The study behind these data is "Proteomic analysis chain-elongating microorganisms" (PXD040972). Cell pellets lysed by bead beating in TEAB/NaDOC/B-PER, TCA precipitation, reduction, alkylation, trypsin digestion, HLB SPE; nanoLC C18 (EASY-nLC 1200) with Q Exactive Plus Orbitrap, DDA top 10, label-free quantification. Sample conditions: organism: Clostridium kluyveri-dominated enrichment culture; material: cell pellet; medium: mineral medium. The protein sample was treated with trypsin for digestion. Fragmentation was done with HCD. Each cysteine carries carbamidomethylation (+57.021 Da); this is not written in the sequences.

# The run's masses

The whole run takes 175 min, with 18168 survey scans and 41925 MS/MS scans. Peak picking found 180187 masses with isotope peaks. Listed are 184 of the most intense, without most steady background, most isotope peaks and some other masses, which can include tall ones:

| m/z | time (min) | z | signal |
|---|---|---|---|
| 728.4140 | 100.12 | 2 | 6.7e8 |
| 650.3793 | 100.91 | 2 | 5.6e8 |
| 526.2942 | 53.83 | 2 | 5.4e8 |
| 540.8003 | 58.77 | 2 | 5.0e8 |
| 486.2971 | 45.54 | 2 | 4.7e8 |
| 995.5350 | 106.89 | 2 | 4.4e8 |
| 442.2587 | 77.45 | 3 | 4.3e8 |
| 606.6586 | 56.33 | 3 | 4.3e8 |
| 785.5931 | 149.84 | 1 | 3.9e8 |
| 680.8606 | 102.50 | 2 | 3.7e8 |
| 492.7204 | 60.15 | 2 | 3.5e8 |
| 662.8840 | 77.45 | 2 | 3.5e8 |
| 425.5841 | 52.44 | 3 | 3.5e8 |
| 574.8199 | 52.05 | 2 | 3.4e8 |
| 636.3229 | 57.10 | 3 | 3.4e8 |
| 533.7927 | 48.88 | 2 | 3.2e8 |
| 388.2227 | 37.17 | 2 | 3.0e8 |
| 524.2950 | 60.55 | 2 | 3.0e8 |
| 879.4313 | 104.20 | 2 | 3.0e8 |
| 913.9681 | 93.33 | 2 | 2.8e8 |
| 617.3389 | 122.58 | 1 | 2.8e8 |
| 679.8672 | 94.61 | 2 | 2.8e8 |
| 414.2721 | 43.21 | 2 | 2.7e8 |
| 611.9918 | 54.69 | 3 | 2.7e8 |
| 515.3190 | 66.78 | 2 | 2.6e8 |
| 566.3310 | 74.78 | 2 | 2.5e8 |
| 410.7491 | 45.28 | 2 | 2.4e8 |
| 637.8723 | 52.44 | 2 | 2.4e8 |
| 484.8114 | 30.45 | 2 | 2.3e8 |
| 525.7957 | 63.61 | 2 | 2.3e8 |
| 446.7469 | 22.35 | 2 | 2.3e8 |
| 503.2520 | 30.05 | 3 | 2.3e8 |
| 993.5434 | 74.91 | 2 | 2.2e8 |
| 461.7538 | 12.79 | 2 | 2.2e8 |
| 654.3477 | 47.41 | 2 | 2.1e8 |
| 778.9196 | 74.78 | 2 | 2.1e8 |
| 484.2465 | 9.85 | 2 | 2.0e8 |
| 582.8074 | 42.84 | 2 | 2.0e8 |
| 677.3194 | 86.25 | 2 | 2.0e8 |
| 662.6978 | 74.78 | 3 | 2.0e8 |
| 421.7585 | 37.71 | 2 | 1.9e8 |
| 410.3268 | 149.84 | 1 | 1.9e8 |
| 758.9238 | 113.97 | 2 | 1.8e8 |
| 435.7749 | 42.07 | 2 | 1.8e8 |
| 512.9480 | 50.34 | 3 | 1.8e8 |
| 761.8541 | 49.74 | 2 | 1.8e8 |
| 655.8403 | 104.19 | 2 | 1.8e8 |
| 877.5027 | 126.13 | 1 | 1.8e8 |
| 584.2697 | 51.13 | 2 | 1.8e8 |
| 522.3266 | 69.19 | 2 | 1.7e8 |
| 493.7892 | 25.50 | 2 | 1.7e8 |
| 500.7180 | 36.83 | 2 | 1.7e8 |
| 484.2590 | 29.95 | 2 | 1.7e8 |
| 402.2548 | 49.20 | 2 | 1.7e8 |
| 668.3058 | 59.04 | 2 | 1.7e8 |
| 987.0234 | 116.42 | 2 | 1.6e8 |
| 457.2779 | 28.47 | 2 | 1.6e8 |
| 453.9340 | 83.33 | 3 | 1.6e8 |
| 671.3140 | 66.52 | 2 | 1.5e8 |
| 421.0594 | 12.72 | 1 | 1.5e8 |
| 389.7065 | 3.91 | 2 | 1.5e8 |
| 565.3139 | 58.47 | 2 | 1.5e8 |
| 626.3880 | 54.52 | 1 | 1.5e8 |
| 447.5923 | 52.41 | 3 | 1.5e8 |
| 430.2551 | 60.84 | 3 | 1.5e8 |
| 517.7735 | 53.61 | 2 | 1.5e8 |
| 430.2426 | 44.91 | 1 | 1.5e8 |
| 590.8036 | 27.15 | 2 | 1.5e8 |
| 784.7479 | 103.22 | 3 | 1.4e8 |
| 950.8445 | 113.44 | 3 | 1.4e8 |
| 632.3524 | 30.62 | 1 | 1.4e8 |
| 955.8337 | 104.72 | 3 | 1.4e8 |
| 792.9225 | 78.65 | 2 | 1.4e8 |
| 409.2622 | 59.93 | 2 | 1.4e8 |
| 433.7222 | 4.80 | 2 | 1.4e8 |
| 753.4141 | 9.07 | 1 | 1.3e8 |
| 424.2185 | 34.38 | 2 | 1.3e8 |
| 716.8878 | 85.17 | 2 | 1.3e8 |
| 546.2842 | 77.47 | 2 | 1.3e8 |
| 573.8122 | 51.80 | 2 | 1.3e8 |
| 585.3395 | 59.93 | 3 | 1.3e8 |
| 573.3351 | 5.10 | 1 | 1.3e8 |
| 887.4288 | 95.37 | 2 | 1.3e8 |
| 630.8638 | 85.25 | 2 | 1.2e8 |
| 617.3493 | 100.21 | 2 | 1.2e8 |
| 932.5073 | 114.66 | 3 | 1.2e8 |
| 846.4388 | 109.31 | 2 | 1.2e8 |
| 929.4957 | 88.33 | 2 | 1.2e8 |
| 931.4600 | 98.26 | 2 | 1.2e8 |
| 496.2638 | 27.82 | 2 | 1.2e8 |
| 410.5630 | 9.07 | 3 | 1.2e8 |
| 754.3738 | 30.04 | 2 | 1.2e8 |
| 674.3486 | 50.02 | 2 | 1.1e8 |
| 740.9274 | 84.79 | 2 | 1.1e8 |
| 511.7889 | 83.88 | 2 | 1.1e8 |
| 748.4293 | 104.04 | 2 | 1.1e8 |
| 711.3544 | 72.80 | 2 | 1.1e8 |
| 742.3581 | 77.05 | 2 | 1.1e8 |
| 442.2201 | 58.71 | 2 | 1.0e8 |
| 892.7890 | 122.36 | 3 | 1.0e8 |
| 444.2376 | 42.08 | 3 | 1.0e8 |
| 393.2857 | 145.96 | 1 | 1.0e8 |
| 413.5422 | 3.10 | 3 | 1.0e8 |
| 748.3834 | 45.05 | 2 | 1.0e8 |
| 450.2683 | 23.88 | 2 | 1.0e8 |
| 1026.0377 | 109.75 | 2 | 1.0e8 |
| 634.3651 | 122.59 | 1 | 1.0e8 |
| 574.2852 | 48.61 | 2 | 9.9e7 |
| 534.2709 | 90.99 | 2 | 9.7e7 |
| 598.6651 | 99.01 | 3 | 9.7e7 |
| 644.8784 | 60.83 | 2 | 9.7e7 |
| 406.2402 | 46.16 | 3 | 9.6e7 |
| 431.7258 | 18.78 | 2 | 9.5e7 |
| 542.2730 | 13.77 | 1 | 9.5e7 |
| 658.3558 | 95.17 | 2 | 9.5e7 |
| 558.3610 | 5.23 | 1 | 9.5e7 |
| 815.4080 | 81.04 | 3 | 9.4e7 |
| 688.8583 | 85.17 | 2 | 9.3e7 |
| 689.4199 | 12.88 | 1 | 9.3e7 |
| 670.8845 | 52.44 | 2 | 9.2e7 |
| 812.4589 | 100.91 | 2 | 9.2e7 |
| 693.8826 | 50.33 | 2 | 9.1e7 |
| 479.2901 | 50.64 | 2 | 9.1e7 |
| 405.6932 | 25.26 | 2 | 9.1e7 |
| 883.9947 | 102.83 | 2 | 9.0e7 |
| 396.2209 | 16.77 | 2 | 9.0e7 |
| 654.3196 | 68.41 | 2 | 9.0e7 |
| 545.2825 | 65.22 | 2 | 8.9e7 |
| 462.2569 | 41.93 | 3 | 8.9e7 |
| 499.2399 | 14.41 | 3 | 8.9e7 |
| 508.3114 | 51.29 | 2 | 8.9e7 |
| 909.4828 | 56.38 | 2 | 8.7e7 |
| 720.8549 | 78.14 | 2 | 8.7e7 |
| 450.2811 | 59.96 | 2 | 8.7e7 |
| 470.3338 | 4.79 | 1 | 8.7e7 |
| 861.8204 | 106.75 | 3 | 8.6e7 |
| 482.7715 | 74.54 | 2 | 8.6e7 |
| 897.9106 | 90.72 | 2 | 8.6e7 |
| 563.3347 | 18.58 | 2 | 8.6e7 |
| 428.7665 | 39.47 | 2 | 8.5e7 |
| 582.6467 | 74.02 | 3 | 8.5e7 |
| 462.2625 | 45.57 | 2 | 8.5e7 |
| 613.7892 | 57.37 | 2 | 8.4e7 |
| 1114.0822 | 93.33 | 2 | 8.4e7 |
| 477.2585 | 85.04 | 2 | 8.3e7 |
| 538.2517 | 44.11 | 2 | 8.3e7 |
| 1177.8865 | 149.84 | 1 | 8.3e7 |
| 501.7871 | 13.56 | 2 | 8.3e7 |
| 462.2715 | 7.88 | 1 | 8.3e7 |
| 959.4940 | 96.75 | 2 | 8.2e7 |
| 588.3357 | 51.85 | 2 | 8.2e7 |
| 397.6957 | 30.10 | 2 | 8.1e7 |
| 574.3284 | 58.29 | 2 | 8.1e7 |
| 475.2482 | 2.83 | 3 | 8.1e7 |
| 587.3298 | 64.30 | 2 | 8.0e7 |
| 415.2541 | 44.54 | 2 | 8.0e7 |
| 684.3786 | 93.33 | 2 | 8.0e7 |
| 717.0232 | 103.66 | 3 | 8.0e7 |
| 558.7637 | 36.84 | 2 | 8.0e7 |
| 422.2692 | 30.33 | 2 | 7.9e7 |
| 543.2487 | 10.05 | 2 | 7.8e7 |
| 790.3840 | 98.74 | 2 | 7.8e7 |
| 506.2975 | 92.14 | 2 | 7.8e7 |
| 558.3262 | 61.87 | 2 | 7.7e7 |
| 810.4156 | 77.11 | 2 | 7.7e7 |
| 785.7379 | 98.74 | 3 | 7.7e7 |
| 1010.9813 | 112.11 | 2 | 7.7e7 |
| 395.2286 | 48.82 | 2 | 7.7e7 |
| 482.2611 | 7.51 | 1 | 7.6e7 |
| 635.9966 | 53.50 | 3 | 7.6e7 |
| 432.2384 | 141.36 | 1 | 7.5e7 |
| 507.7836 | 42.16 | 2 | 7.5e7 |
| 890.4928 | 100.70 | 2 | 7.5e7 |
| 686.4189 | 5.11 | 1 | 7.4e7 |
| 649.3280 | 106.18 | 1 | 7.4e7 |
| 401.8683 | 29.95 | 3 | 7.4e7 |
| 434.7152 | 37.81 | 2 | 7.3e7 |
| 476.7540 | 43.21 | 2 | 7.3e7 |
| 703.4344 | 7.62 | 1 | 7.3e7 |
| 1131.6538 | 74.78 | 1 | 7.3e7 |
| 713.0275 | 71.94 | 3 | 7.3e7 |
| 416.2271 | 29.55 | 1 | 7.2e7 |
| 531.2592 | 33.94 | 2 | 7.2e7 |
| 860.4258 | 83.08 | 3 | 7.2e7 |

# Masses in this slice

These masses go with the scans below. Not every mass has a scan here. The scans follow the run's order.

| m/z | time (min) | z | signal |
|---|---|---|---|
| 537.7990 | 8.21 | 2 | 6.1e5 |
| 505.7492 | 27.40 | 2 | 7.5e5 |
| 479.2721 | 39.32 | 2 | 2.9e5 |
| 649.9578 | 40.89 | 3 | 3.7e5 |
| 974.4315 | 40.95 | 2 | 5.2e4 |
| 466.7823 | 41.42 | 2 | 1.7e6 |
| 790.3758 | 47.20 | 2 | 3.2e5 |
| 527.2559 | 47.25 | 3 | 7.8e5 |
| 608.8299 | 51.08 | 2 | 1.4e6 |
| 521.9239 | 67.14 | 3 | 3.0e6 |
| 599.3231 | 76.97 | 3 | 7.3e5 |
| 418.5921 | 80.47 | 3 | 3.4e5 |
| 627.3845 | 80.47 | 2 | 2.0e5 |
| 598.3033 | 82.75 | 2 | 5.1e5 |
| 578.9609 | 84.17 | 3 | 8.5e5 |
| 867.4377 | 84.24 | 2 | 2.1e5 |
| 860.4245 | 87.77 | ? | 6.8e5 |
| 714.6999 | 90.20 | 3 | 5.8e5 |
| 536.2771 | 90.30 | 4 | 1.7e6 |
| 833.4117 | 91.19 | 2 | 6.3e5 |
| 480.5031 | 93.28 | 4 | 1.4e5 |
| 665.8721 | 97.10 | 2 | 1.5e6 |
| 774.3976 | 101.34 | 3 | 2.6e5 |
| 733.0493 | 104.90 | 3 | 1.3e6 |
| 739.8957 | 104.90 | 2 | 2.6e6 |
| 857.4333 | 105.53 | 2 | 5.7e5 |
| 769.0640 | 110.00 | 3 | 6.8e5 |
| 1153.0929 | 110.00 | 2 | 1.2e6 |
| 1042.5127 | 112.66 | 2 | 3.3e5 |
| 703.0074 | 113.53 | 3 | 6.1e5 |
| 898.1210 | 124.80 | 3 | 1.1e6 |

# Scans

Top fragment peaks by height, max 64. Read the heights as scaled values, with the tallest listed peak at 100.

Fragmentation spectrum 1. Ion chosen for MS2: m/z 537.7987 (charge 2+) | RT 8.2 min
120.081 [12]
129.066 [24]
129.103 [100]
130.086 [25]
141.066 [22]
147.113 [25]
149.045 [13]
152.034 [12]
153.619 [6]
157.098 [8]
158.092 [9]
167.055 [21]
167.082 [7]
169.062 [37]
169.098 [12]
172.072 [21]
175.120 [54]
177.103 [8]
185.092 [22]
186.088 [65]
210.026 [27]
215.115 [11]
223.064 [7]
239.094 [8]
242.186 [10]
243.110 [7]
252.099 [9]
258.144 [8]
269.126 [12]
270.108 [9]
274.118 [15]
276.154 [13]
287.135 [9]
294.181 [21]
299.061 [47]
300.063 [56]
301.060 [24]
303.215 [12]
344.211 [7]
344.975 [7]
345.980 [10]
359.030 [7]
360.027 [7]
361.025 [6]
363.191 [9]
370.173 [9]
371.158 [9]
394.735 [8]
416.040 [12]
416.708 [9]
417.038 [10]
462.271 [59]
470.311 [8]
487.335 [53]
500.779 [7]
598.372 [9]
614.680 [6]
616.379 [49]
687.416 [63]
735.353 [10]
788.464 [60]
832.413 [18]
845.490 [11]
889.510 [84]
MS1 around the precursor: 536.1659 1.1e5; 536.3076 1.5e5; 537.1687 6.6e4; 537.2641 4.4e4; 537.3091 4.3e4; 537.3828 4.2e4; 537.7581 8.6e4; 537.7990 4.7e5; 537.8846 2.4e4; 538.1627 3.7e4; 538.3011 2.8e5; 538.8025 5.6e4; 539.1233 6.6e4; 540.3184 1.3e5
Best hit: GQTTAEALKR
ID confidence: 99%
Competing matches: none found
Assigned peaks:
  158.092 a2
  169.062 b2-NH3
  175.120 y1
  186.088 b2
  242.186 int LK
  269.126 b3-H2O
  270.108 b3-NH3
  287.135 b3
  303.215 y2
  344.211 y6++
  370.173 b4-H2O
  371.158 b4-NH3
  394.735 y7++
  470.311 y4-NH3
  487.335 y4
  500.779 y9-NH3++
  598.372 y5-H2O
  616.379 y5
  687.416 y6
  788.464 y7
  889.510 y8

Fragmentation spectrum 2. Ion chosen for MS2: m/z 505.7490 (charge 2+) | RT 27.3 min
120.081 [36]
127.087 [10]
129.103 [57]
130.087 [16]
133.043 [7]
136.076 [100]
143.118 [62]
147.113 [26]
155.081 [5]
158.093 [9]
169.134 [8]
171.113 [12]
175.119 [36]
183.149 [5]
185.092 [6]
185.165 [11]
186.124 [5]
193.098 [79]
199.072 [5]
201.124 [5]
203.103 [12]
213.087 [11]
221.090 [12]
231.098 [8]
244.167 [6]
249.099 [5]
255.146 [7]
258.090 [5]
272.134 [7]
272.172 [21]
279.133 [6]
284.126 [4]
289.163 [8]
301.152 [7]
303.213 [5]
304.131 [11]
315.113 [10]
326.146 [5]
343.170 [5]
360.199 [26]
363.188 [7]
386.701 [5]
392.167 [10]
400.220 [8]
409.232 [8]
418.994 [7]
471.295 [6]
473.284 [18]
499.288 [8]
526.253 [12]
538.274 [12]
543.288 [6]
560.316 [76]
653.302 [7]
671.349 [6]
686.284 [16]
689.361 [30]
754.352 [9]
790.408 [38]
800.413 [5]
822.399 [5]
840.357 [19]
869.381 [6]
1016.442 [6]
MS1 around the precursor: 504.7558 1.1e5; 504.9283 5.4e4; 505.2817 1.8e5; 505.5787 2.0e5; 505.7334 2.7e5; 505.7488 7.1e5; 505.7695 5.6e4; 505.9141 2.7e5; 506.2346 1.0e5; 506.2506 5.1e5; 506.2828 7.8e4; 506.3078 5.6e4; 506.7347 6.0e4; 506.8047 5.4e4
Best hit: GYTESLANR
ID confidence: 99%
Competing matches: none found
Assigned peaks:
  136.076 immonium Y
  158.093 y1-NH3
  175.119 y1
  193.098 a2
  201.124 int SL
  203.103 int TE-CO
  213.087 int TE-H2O
  221.090 b2
  231.098 int TE
  272.134 y2-NH3
  289.163 y2
  304.131 b3-H2O
  343.170 y3-NH3
  360.199 y3
  386.701 y7-H2O++
  473.284 y4
  543.288 y5-NH3
  560.316 y5
  671.349 y6-H2O
  689.361 y6
  790.408 y7

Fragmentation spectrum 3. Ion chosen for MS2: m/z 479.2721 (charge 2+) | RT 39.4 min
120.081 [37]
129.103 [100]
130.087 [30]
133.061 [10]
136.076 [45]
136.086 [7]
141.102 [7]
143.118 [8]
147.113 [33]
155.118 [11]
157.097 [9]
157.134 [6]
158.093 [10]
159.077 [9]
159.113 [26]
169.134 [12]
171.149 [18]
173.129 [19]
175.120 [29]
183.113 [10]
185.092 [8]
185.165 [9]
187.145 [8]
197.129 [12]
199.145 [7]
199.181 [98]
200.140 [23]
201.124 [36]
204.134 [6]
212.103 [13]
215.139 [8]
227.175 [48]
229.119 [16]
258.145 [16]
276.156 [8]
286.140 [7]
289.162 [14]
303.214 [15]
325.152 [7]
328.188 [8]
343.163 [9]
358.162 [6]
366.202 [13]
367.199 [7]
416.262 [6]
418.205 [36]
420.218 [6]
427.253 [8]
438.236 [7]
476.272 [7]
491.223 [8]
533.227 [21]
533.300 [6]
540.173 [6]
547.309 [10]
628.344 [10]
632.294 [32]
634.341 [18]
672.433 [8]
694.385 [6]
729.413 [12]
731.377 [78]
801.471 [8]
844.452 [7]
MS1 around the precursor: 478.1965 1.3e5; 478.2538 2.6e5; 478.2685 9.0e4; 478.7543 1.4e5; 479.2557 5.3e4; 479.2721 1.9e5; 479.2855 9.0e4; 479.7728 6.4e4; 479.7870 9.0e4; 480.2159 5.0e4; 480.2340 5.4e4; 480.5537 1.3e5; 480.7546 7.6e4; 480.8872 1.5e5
Best hit: ILVVEDNR
ID confidence: 90%
Competing matches: none found
Assigned peaks:
  158.093 y1-NH3
  175.120 y1
  199.181 a2
  227.175 b2
  289.162 y2
  328.188 int VVE
  533.227 y4
  632.294 y5
  731.377 y6
  844.452 y7

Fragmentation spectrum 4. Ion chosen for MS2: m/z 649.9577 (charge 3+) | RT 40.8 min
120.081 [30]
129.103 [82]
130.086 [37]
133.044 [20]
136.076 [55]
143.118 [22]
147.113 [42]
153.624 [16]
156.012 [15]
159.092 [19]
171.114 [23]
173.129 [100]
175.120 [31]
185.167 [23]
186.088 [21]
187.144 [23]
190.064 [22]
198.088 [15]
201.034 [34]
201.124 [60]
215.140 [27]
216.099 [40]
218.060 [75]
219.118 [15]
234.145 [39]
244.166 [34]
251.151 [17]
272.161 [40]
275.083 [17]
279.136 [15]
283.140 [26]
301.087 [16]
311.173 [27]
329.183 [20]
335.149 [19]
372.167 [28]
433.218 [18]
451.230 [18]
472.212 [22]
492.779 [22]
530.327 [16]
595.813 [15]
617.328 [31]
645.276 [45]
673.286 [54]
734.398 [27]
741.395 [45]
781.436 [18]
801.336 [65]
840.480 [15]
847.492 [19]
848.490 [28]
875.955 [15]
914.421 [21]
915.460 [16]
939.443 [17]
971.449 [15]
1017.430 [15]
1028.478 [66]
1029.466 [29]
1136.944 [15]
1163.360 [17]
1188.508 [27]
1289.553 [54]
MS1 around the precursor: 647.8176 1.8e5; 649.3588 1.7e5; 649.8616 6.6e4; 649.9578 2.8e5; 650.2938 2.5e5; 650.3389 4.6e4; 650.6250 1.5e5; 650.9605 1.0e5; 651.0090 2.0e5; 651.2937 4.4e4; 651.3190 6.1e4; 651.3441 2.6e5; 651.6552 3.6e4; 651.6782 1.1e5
Best hit: GCNTLITCGGIQSNHCR
ID confidence: 99%
Competing matches: none found
Assigned peaks:
  133.044 immonium C(cam)
  175.120 y1
  190.064 a2
  218.060 b2
  275.083 int CGG
  311.173 int NTL-H2O
  329.183 int NTL
  335.149 y2
  472.212 y3
  645.276 y11++
  673.286 y5
  801.336 y6
  914.421 y7
  971.449 y8
  1017.430 b10-NH3
  1028.478 y9
  1188.508 y10
  1289.553 y11

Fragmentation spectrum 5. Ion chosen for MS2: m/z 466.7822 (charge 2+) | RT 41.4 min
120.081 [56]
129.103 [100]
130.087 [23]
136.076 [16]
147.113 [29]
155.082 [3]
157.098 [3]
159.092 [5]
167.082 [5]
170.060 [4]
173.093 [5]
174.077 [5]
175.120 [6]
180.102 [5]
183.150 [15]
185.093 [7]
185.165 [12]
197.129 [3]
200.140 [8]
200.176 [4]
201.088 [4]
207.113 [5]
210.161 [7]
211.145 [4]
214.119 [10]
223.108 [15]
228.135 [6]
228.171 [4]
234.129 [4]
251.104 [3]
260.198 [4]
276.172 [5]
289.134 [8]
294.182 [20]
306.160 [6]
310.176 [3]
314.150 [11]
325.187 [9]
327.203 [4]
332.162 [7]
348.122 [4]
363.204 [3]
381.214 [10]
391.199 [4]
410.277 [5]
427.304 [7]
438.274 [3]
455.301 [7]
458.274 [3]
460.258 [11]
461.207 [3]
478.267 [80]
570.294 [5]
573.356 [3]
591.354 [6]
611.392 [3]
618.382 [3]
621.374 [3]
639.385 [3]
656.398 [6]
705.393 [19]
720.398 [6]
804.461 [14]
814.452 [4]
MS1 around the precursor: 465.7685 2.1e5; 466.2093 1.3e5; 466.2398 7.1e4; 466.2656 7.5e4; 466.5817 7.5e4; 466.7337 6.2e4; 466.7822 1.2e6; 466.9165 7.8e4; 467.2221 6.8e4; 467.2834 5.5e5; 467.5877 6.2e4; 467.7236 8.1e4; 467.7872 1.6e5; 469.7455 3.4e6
Best hit: KVNIPSFK
ID confidence: 99%
Competing matches: none found
Assigned peaks:
  120.081 immonium F
  129.103 y1-H2O
  130.087 y1-NH3
  147.113 y1
  157.098 int PS-CO
  167.082 int PS-H2O
  185.093 int PS
  200.140 int NI-CO
  200.176 a2
  210.161 b2-H2O
  211.145 b2-NH3
  214.119 int VN
  228.135 int NI
  228.171 b2
  276.172 y2-H2O
  294.182 y2
  314.150 int PSF-H2O
  325.187 b3-NH3
  327.203 int VNI
  332.162 int PSF
  363.204 y3-H2O
  381.214 y3
  427.304 a4
  438.274 b4-NH3
  455.301 b4
  458.274 precursor-NH3++
  460.258 y4-H2O
  478.267 y4
  591.354 y5
  611.392 a6
  621.374 b6-H2O
  639.385 b6
  705.393 y6
  804.461 y7

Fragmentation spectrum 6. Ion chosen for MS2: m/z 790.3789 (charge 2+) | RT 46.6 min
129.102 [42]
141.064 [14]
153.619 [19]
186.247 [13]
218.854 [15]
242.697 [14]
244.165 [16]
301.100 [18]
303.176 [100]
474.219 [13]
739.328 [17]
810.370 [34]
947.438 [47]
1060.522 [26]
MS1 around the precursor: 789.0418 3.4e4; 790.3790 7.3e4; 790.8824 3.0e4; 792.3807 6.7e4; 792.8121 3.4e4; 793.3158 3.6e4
Best hit: GLM[Oxidation]TTIHAYTGDQR
ID confidence: 90%
Competing matches: none found
Assigned peaks:
  303.176 y2
  474.219 y8++
  739.328 y6
  810.370 y7
  947.438 y8
  1060.522 y9

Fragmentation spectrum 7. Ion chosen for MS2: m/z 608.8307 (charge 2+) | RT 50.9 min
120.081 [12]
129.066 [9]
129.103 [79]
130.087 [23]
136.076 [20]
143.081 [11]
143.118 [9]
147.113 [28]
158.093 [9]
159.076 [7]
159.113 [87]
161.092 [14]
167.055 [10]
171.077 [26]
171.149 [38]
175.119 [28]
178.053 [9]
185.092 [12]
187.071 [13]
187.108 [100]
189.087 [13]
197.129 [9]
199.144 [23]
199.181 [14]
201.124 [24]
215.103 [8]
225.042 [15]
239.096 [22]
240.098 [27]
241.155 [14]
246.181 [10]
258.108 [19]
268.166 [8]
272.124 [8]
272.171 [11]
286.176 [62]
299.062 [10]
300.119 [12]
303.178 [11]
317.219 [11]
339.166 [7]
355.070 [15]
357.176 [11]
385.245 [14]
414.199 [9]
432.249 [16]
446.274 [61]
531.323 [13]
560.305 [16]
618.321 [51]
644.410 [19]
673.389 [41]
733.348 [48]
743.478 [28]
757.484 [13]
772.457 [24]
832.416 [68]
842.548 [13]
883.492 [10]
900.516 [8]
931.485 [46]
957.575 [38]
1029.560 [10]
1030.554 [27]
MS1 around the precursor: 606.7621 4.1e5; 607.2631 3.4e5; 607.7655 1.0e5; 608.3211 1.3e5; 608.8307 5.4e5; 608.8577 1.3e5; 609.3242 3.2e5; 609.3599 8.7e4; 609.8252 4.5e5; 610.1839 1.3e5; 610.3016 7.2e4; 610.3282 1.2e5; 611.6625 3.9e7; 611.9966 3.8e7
Best hit: SVVVVDGDTGLR
ID confidence: 99%
Competing matches: none found
Assigned peaks:
  158.093 y1-NH3
  159.076 int TG
  159.113 a2
  171.149 int VV-CO
  175.119 y1
  187.108 b2
  199.144 int VV
  215.103 int VD
  268.166 b3-H2O
  272.124 int VDG
  286.176 b3
  385.245 b4
  446.274 y4
  618.321 y6
  733.348 y7
  832.416 y8
  931.485 y9
  1030.554 y10

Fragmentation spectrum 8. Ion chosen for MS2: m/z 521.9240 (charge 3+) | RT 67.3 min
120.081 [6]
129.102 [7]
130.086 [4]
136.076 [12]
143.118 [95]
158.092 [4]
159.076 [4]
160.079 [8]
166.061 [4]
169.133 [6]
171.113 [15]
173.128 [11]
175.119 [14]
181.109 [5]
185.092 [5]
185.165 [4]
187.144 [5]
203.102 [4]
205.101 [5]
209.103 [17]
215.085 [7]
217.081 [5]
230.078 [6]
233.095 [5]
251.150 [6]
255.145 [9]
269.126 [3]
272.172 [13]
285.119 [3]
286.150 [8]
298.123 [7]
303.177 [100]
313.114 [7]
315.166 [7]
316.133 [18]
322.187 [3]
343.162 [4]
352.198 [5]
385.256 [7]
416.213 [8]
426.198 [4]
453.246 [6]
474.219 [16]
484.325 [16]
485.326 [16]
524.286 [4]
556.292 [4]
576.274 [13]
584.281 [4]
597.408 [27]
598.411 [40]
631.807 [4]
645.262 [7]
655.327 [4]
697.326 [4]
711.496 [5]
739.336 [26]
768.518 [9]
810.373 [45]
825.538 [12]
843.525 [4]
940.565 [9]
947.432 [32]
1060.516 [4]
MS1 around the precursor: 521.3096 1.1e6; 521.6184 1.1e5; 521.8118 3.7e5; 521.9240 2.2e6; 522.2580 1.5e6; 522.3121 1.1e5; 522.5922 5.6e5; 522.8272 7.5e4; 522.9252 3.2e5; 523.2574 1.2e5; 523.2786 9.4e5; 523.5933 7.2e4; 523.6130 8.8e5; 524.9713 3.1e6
Compared with scan 6, this peptide measures about 15.99 Da lighter. Recurring here: scan 6's y2, y6, y7, y8, y8++ and y9.
Best hit: GLMTTIHAYTGDQR
ID confidence: 99%
Competing matches: none found
Assigned peaks:
  136.076 immonium Y
  143.118 a2
  158.092 y1-NH3
  159.076 int TG
  171.113 b2
  175.119 y1
  181.109 int HA-CO
  185.092 int TT-H2O
  203.102 int TT
  205.101 int MT-CO
  209.103 int HA
  215.085 int MT-H2O
  233.095 int MT
  251.150 int IH
  286.150 y2-NH3
  303.177 y2
  322.187 int IHA
  352.198 int TIH
  453.246 int TTIH
  474.219 y8++
  576.274 y5
  631.807 y11++
  697.326 y12++
  739.336 y6
  810.373 y7
  947.432 y8
  1060.516 y9

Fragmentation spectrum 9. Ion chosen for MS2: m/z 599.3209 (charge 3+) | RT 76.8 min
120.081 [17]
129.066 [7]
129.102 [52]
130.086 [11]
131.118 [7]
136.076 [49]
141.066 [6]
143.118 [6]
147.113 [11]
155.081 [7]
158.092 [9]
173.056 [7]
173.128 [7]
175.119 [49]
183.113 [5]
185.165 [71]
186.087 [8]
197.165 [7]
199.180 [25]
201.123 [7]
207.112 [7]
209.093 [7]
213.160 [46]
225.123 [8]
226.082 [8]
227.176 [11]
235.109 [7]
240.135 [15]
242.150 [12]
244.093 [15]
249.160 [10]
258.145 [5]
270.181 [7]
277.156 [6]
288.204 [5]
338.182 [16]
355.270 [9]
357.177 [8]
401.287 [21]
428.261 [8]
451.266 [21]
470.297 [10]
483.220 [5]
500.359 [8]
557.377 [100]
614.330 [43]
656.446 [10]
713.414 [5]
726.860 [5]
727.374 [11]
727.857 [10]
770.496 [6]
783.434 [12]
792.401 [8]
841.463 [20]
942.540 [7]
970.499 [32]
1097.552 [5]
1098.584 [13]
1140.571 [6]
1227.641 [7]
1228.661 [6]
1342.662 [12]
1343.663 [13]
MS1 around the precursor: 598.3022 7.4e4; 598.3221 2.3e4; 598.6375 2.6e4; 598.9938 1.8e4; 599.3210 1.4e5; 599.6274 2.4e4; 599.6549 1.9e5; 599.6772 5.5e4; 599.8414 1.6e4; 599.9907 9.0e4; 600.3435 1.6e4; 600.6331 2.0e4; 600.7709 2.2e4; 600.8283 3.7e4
Best hit: VLIQDEKENLYIYR
ID confidence: 90%
Competing matches: none found
Assigned peaks:
  136.076 immonium Y
  158.092 y1-NH3
  175.119 y1
  185.165 a2
  199.180 int LI-CO
  213.160 b2
  227.176 int LI
  240.135 int EK-H2O
  242.150 int IQ
  244.093 int QD
  249.160 int LY-CO
  258.145 int EK
  277.156 int LY
  338.182 y2
  357.177 int IQD
  451.266 y3
  614.330 y4
  726.860 y11-H2O++
  792.401 y12++
  841.463 y6
  970.499 y7
  1227.641 y9
  1342.662 y10
  1343.663 y10 isotope

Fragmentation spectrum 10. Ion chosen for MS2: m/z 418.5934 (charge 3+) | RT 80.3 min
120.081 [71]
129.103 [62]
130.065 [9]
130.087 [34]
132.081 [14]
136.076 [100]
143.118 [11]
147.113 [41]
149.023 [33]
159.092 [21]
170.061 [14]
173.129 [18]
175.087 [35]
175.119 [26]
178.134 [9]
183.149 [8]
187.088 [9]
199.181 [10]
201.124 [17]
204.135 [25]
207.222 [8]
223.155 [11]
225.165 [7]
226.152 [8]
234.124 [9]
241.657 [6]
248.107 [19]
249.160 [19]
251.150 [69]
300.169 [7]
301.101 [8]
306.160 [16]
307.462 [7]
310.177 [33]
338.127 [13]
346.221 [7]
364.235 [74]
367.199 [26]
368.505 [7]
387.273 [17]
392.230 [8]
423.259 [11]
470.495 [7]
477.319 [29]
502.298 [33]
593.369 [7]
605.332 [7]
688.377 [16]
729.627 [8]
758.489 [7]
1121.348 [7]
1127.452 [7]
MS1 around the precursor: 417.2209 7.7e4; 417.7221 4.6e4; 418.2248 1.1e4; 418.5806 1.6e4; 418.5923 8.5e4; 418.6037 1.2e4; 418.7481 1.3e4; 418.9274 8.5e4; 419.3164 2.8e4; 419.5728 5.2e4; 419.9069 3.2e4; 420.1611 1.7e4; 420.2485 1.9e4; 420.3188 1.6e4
Best hit: LHIIPSGILYK
ID confidence: 99%
Competing matches: none found
Assigned peaks:
  129.103 y1-H2O
  130.087 y1-NH3
  136.076 immonium Y
  147.113 y1
  223.155 a2
  251.150 b2
  310.177 y2
  346.221 b3-H2O
  364.235 b3
  423.259 y3
  477.319 b4
  593.369 y5

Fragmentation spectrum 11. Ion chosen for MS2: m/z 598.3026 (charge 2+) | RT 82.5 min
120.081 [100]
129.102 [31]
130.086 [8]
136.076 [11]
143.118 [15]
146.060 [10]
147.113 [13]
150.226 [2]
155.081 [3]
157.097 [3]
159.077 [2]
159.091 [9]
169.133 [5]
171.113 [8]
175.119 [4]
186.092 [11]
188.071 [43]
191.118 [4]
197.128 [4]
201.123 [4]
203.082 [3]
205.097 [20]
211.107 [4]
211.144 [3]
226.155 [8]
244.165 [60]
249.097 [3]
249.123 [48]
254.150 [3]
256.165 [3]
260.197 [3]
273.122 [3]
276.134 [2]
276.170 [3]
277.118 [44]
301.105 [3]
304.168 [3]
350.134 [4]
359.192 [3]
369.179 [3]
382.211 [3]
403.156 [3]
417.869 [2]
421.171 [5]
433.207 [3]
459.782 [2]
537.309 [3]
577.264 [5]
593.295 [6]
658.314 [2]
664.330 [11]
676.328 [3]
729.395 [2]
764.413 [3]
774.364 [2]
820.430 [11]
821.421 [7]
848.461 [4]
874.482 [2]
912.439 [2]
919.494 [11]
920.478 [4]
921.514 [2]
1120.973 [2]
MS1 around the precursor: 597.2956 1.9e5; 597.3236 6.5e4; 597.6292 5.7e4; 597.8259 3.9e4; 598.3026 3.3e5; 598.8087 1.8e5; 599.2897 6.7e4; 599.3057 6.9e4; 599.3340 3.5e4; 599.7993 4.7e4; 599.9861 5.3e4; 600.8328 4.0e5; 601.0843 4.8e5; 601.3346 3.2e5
Best hit: FEVGVASFDPK
ID confidence: 99%
Competing matches: none found
Assigned peaks:
  120.081 immonium F
  129.102 y1-H2O
  130.086 y1-NH3
  143.118 int VA-CO
  147.113 y1
  157.097 int VG
  159.077 int AS
  171.113 int VA
  226.155 y2-H2O
  244.165 y2
  249.123 a2
  256.165 int VGV
  277.118 b2
  350.134 int SFD
  359.192 y3
  421.171 int ASFD
  433.207 b4
  593.295 y5
  664.330 y6
  919.494 y9

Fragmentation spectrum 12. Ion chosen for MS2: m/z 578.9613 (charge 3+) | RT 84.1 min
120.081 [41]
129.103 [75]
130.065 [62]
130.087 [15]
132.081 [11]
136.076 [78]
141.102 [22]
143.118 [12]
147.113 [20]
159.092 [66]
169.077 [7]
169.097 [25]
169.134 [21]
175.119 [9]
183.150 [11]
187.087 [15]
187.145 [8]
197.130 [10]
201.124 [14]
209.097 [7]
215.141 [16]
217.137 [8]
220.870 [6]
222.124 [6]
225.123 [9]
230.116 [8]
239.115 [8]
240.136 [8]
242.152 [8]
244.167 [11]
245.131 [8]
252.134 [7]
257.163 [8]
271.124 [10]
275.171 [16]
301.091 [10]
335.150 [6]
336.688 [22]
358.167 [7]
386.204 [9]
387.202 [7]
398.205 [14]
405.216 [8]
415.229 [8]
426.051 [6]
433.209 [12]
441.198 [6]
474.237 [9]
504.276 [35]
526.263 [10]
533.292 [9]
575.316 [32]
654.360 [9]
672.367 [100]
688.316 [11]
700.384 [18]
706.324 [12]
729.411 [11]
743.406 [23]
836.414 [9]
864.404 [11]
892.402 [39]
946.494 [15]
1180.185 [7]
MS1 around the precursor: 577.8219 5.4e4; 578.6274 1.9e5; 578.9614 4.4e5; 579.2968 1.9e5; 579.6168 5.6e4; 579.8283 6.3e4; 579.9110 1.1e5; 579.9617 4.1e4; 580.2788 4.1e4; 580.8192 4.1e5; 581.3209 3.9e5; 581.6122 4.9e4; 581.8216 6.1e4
Best hit: KFEDWWVAPATQQK with an M+1 precursor
ID confidence: 99%
Competing matches: none found
Assigned peaks:
  120.081 immonium F
  129.103 y1-H2O
  130.087 y1-NH3
  141.102 int AP-CO
  147.113 y1
  159.092 immonium W
  169.097 int AP
  230.116 int TQ
  240.136 int APA
  257.163 y2-H2O
  275.171 y2
  336.688 y6++
  386.204 y3-NH3
  387.202 b3-H2O
  398.205 int PATQ
  405.216 b3
  504.276 y4
  526.263 int PATQQ
  575.316 y5
  654.360 y6-H2O
  672.367 y6
  688.316 b5-H2O
  706.324 b5
  743.406 y7
  864.404 a6
  892.402 b6

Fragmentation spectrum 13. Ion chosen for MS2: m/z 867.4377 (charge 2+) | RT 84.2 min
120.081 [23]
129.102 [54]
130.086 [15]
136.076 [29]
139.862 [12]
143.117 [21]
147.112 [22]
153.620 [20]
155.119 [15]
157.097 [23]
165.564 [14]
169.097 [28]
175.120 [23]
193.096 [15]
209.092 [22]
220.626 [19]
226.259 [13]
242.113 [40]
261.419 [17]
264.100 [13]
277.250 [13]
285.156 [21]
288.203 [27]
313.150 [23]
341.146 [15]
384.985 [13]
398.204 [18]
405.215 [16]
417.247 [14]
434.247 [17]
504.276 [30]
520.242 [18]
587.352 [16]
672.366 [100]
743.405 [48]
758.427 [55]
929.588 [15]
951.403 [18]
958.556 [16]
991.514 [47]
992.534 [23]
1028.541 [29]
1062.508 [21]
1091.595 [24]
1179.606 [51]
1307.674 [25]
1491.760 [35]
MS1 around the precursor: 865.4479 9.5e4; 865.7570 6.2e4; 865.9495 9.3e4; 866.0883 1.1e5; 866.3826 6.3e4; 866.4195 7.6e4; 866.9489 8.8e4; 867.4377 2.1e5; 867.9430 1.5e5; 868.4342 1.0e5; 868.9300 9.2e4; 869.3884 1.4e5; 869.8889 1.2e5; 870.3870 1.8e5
Best hit: KFEDWWVAPATQQK
ID confidence: 95%
Competing matches: none found
Assigned peaks:
  120.081 immonium F
  129.102 y1-H2O
  130.086 y1-NH3
  147.112 y1
  398.204 int PATQ
  405.215 b3
  504.276 y4
  520.242 b4
  672.366 y6
  743.405 y7
  1028.541 y9
  1062.508 b8

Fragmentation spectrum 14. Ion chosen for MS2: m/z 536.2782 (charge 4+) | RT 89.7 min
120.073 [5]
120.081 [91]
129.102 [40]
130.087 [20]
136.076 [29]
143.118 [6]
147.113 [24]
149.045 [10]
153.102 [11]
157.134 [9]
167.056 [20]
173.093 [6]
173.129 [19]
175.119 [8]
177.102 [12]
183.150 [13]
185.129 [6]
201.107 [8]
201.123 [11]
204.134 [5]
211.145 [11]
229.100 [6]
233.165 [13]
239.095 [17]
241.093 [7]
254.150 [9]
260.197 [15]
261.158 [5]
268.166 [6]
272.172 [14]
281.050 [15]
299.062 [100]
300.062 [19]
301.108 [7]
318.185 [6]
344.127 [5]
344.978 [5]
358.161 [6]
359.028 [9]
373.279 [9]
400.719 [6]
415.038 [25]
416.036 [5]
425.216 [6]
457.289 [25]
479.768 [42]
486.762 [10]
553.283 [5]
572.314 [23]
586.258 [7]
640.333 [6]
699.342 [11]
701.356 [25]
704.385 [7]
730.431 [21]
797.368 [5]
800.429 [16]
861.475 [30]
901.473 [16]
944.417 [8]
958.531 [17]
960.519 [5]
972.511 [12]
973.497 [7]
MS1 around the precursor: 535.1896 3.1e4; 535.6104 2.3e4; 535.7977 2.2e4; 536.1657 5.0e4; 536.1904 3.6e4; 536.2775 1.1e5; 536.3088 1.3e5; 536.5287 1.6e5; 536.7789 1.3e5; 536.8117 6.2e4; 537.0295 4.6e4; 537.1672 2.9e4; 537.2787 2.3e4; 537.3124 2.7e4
Best hit: IFKEN[Deamidated]GYGFLATVEDGKPR
ID confidence: 85%
Competing matches: none of these, 15%
Assigned peaks:
  120.081 immonium F
  136.076 immonium Y
  153.102 y4+++
  175.119 y1
  233.165 a2
  261.158 b2
  272.172 y2
  400.719 y7++
  457.289 y4
  486.762 y9++
  572.314 y5
  701.356 y6
  800.429 y7
  901.473 y8
  972.511 y9

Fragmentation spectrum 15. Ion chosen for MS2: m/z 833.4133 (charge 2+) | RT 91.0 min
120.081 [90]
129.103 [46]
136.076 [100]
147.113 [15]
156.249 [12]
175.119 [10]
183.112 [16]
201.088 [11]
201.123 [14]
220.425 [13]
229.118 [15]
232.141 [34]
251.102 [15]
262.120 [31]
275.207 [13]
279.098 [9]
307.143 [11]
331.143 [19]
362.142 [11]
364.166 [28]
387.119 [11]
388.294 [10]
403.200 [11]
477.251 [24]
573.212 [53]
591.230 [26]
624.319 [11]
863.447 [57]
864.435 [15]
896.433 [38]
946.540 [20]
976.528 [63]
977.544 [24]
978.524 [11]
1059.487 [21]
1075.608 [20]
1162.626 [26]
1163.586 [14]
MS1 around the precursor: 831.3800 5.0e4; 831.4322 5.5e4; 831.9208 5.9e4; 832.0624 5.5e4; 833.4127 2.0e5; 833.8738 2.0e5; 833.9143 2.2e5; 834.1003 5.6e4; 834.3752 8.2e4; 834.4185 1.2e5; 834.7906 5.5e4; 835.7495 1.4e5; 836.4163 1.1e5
Best hit: [Gln->pyro-Glu]-QMFNSVISSGEDIKK
ID confidence: 99%
Competing matches: none found
Assigned peaks:
  120.081 immonium F
  129.103 y1-H2O
  147.113 y1
  275.207 y2
  388.294 y3
  573.212 b5-H2O
  591.230 b5
  863.447 y8
  976.528 y9
  1075.608 y10
  1162.626 y11

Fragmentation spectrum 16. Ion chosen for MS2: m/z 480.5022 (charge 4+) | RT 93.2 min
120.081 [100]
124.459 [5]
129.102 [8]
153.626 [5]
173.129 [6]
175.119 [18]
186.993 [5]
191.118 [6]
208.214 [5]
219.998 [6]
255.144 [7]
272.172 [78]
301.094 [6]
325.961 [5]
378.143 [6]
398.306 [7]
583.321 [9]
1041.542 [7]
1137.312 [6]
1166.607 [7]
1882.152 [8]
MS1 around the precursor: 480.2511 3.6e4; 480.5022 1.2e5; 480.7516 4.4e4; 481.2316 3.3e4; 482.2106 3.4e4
Best hit: LKHETVDFAFFPVDPR with an M+1 precursor
ID confidence: 90%
Competing matches: none found
Assigned peaks:
  120.081 immonium F
  175.119 y1
  255.144 y2-NH3
  272.172 y2
  583.321 y5
  1041.542 b9

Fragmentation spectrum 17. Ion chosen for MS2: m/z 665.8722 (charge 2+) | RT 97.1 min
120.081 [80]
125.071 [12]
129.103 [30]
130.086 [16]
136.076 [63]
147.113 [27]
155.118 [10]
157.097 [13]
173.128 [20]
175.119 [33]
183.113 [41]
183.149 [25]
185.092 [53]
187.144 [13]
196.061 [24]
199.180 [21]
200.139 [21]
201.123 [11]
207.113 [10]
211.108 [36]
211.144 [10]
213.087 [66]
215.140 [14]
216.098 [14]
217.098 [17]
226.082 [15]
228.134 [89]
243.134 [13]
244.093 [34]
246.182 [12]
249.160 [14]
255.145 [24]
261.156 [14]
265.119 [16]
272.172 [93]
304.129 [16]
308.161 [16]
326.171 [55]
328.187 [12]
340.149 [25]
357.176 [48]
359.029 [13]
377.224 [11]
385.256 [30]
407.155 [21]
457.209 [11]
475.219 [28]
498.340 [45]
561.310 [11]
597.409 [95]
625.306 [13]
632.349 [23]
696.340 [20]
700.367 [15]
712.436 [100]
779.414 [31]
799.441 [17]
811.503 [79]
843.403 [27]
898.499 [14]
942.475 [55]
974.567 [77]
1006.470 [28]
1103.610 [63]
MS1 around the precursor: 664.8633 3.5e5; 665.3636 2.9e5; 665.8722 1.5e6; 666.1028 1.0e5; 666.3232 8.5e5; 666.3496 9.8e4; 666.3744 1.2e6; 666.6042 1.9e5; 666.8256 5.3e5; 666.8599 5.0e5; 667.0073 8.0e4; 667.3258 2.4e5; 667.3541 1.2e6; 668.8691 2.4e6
Best hit: LNEYVDVLIPR
ID confidence: 99%
Competing matches: none found
Assigned peaks:
  136.076 immonium Y
  175.119 y1
  183.149 int IP-CO
  200.139 a2
  211.108 b2-NH3
  211.144 int IP
  216.098 int NE-CO
  226.082 int NE-H2O
  228.134 b2
  244.093 int NE
  255.145 y2-NH3
  272.172 y2
  328.187 int DVL
  340.149 b3-NH3
  357.176 b3
  385.256 y3
  407.155 int NEY
  498.340 y4
  597.409 y5
  712.436 y6
  811.503 y7
  974.567 y8
  1103.610 y9
Probably co-isolated: DPIYFATM[Oxidation]MVK, 2+, precursor 666.32. Ions: y1 147.113, b2 213.087, y2 246.182, b3 326.171, y3 377.224, y5 625.306, y6 696.340, y8 1006.470

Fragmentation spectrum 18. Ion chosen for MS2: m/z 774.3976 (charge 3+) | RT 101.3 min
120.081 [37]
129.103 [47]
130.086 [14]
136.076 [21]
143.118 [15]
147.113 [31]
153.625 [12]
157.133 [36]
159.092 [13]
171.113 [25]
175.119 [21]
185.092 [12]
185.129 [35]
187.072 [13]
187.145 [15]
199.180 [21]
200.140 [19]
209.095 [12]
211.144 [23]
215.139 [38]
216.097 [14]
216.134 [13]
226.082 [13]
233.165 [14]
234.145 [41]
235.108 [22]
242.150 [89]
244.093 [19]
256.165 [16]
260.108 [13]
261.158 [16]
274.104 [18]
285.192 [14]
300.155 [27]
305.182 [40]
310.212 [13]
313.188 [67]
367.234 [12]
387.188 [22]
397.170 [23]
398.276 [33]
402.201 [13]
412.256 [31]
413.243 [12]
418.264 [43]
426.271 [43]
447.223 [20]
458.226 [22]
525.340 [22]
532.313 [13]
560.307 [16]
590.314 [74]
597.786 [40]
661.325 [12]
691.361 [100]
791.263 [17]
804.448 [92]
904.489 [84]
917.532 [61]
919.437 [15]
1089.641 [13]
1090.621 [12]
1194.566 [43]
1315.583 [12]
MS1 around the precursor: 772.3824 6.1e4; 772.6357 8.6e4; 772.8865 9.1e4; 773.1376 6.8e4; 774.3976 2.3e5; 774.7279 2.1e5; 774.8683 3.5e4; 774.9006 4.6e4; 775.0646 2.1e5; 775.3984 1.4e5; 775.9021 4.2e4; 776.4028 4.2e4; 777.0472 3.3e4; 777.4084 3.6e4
Best hit: AAIGIVCM[Oxidation]SPSETAIITGDIASK
ID confidence: 99%
Competing matches: none found
Assigned peaks:
  129.103 y1-H2O
  130.086 y1-NH3
  147.113 y1
  216.134 y2-H2O
  234.145 y2
  242.150 int AIG
  256.165 b3
  274.104 int TGD
  285.192 a4
  300.155 int DIA
  305.182 y3
  313.188 b4
  387.188 int ITGD
  398.276 a5
  418.264 y4
  426.271 b5
  525.340 b6
  590.314 y6
  691.361 y7
  804.448 y8
  917.532 y9
  919.437 b9

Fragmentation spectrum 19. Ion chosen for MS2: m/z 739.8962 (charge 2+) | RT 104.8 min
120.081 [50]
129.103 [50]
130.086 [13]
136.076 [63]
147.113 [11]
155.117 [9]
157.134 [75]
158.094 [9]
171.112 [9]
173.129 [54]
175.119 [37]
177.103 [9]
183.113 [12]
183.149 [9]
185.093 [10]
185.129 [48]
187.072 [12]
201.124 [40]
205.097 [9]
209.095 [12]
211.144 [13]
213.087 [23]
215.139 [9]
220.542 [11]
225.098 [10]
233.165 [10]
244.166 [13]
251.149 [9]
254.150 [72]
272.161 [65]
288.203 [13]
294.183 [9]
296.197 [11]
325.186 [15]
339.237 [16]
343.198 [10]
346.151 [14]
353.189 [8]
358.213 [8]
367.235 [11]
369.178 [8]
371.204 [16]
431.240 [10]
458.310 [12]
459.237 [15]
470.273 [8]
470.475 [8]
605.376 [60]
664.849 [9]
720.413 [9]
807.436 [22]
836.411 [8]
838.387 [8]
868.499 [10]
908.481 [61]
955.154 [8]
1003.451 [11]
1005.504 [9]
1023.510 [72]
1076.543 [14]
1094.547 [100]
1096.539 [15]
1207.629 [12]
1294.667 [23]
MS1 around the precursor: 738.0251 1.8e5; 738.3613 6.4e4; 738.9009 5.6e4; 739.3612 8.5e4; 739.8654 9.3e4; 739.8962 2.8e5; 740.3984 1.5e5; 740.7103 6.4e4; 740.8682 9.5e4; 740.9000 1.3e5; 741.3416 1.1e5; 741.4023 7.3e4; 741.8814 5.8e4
Best hit: ALSLADTSDFGILR
ID confidence: 99%
Competing matches: none found
Assigned peaks:
  120.081 immonium F
  157.134 a2
  158.094 y1-NH3
  171.112 int GI
  173.129 int LS-CO
  175.119 y1
  177.103 int FG-CO
  183.113 int LS-H2O
  185.129 b2
  187.072 int AD
  201.124 int LS
  205.097 int FG
  244.166 a3
  254.150 b3-H2O
  272.161 b3
  288.203 y2
  367.235 b4-H2O
  458.310 y4
  605.376 y5
  720.413 y6
  807.436 y7
  908.481 y8
  1005.504 y9-H2O
  1023.510 y9
  1076.543 y10-H2O
  1094.547 y10
  1207.629 y11
  1294.667 y12

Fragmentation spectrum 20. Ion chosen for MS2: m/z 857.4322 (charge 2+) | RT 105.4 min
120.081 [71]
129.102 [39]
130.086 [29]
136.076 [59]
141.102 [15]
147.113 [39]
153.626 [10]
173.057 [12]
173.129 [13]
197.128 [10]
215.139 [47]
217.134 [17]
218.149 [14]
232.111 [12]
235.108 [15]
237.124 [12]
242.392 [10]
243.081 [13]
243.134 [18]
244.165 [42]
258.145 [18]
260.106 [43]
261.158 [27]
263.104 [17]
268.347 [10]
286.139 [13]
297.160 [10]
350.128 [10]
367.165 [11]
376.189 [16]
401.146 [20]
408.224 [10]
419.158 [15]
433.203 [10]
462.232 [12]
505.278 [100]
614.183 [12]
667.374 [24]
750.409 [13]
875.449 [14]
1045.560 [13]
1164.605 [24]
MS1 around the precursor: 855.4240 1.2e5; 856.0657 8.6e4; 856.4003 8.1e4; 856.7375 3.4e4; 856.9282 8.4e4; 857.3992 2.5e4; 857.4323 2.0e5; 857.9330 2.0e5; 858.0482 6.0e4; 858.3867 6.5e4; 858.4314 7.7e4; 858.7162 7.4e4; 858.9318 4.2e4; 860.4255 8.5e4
Best hit: FDSSIGASTVLMPFGGK
ID confidence: 90%
Competing matches: none found
Assigned peaks:
  120.081 immonium F
  129.102 y1-H2O
  130.086 y1-NH3
  147.113 y1
  235.108 a2
  258.145 int SIG
  261.158 y3
  263.104 b2
  350.128 b3
  408.224 y4
  419.158 b4-H2O
  505.278 y5
  1164.605 y12

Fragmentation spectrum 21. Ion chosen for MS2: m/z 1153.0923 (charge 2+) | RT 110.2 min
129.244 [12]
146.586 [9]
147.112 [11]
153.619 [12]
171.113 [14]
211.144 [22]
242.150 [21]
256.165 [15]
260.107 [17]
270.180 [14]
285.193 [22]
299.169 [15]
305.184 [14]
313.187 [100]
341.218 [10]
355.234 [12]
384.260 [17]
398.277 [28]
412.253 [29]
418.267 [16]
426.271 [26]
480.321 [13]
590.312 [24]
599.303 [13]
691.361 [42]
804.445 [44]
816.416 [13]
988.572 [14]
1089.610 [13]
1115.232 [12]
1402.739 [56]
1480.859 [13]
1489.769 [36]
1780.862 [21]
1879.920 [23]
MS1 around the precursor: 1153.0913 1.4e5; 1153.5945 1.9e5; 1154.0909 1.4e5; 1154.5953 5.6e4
Compared with scan 18, this peptide measures about 16.00 Da lighter. Recurring here: scan 18's b4, b5, y1, y3, y4, y6, y7 and y8.
Best hit: AAIGIVCMSPSETAIITGDIASK
ID confidence: 99%
Competing matches: none found
Assigned peaks:
  147.112 y1
  171.113 int IG
  242.150 int AIG
  256.165 b3
  260.107 int VC
  270.180 int GIV
  285.193 a4
  305.184 y3
  313.187 b4
  355.234 int AIGI
  398.277 a5
  418.267 y4
  426.271 b5
  590.312 y6
  599.303 int PSETAI
  691.361 y7
  804.445 y8
  816.416 b8
  988.572 y10
  1089.610 y11
  1402.739 y14
  1489.769 y15
  1780.862 y17
  1879.920 y18

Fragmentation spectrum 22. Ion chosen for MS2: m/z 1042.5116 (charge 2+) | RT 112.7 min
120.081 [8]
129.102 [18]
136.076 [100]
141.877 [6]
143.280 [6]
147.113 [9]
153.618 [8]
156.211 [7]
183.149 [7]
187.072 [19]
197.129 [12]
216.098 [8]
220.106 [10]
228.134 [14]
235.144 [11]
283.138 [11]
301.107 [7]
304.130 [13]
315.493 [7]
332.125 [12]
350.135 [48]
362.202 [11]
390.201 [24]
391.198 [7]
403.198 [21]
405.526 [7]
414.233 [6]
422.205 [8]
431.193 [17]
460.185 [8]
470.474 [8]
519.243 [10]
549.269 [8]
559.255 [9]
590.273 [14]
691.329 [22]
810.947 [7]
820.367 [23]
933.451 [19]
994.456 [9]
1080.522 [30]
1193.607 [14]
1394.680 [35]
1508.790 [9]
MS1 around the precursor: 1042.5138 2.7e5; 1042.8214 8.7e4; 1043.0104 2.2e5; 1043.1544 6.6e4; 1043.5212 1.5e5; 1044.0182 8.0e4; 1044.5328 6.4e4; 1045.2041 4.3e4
Best hit: EGYVQISNIFLETAENEK
ID confidence: 99%
Competing matches: none found
Assigned peaks:
  120.081 immonium F
  129.102 y1-H2O
  136.076 immonium Y
  147.113 y1
  187.072 b2
  228.134 int VQ
  332.125 b3-H2O
  350.135 b3
  390.201 y3
  391.198 int YVQ
  431.193 b4-H2O
  519.243 y4
  559.255 b5-H2O
  590.273 y5
  691.329 y6
  820.367 y7
  933.451 y8
  1080.522 y9
  1193.607 y10
  1394.680 y12

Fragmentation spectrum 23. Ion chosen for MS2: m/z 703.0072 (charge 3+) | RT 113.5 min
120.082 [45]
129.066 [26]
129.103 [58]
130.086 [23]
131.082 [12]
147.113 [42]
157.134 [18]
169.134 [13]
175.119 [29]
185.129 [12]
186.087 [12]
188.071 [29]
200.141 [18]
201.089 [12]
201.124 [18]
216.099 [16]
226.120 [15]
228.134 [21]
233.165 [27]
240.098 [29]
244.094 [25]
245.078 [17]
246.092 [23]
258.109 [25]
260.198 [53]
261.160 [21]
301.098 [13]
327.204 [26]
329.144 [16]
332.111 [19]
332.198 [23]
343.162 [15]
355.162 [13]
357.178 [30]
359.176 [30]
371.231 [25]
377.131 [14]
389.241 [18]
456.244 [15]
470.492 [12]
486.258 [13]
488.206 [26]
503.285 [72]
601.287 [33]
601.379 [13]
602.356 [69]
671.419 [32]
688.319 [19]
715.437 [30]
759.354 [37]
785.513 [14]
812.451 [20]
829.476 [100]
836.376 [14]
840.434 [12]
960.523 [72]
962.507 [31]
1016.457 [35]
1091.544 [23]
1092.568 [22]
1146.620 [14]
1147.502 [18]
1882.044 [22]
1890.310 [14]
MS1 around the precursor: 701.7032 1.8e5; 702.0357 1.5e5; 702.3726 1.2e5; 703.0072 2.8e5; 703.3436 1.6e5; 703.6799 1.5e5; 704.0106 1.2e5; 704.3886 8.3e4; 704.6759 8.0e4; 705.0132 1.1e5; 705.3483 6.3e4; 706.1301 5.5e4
Best hit: DKEDISAEQMMNLVNELK
ID confidence: 99%
Competing matches: none found
Assigned peaks:
  129.103 y1-H2O
  130.086 y1-NH3
  147.113 y1
  200.141 int NL-CO
  201.089 int AE
  201.124 int IS
  216.099 int NE-CO
  226.120 b2-H2O
  228.134 int NL
  240.098 int EQ-H2O
  244.094 int NE
  245.078 int ED
  246.092 int MN
  258.109 int EQ
  260.198 y2
  327.204 int NLV
  329.144 int AEQ
  343.162 int VNE
  355.162 b3-H2O
  357.178 int NEL
  359.176 int MNL
  371.231 y3-H2O
  377.131 int MMN
  389.241 y3
  456.244 int LVNE
  486.258 y4-NH3
  488.206 b4
  503.285 y4
  601.287 b5
  602.356 y5
  688.319 b6
  715.437 y6
  759.354 b7
  812.451 y7-NH3
  829.476 y7
  960.523 y8
  1016.457 b9
  1147.502 b10

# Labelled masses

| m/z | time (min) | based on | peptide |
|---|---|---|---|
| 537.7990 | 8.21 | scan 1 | GQTTAEALKR |
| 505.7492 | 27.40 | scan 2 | GYTESLANR |
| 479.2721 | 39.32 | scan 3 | ILVVEDNR |
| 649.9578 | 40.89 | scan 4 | GCNTLITCGGIQSNHCR |
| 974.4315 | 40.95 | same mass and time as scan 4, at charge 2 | GCNTLITCGGIQSNHCR |
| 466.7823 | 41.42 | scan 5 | KVNIPSFK |
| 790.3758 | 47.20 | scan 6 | GLM[Oxidation]TTIHAYTGDQR |
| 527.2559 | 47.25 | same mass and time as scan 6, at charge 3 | GLM[Oxidation]TTIHAYTGDQR |
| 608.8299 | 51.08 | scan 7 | SVVVVDGDTGLR |
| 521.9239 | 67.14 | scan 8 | GLMTTIHAYTGDQR |
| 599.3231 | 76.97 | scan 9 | VLIQDEKENLYIYR |
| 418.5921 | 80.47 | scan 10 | LHIIPSGILYK |
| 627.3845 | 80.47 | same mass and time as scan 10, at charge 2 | LHIIPSGILYK |
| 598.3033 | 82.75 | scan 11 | FEVGVASFDPK |
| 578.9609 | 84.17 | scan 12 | KFEDWWVAPATQQK with an M+1 precursor |
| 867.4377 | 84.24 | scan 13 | KFEDWWVAPATQQK |
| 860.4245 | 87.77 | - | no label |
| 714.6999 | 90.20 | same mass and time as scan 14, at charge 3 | IFKEN[Deamidated]GYGFLATVEDGKPR |
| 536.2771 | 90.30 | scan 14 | IFKEN[Deamidated]GYGFLATVEDGKPR |
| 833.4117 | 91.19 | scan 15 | [Gln->pyro-Glu]-QMFNSVISSGEDIKK |
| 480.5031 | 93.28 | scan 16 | LKHETVDFAFFPVDPR with an M+1 precursor |
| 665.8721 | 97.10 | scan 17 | LNEYVDVLIPR |
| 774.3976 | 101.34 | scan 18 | AAIGIVCM[Oxidation]SPSETAIITGDIASK |
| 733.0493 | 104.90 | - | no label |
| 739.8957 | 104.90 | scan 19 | ALSLADTSDFGILR |
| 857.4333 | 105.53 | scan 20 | FDSSIGASTVLMPFGGK |
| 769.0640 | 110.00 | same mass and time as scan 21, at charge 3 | AAIGIVCMSPSETAIITGDIASK |
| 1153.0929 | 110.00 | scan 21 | AAIGIVCMSPSETAIITGDIASK |
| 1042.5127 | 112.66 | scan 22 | EGYVQISNIFLETAENEK |
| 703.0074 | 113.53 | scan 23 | DKEDISAEQMMNLVNELK |
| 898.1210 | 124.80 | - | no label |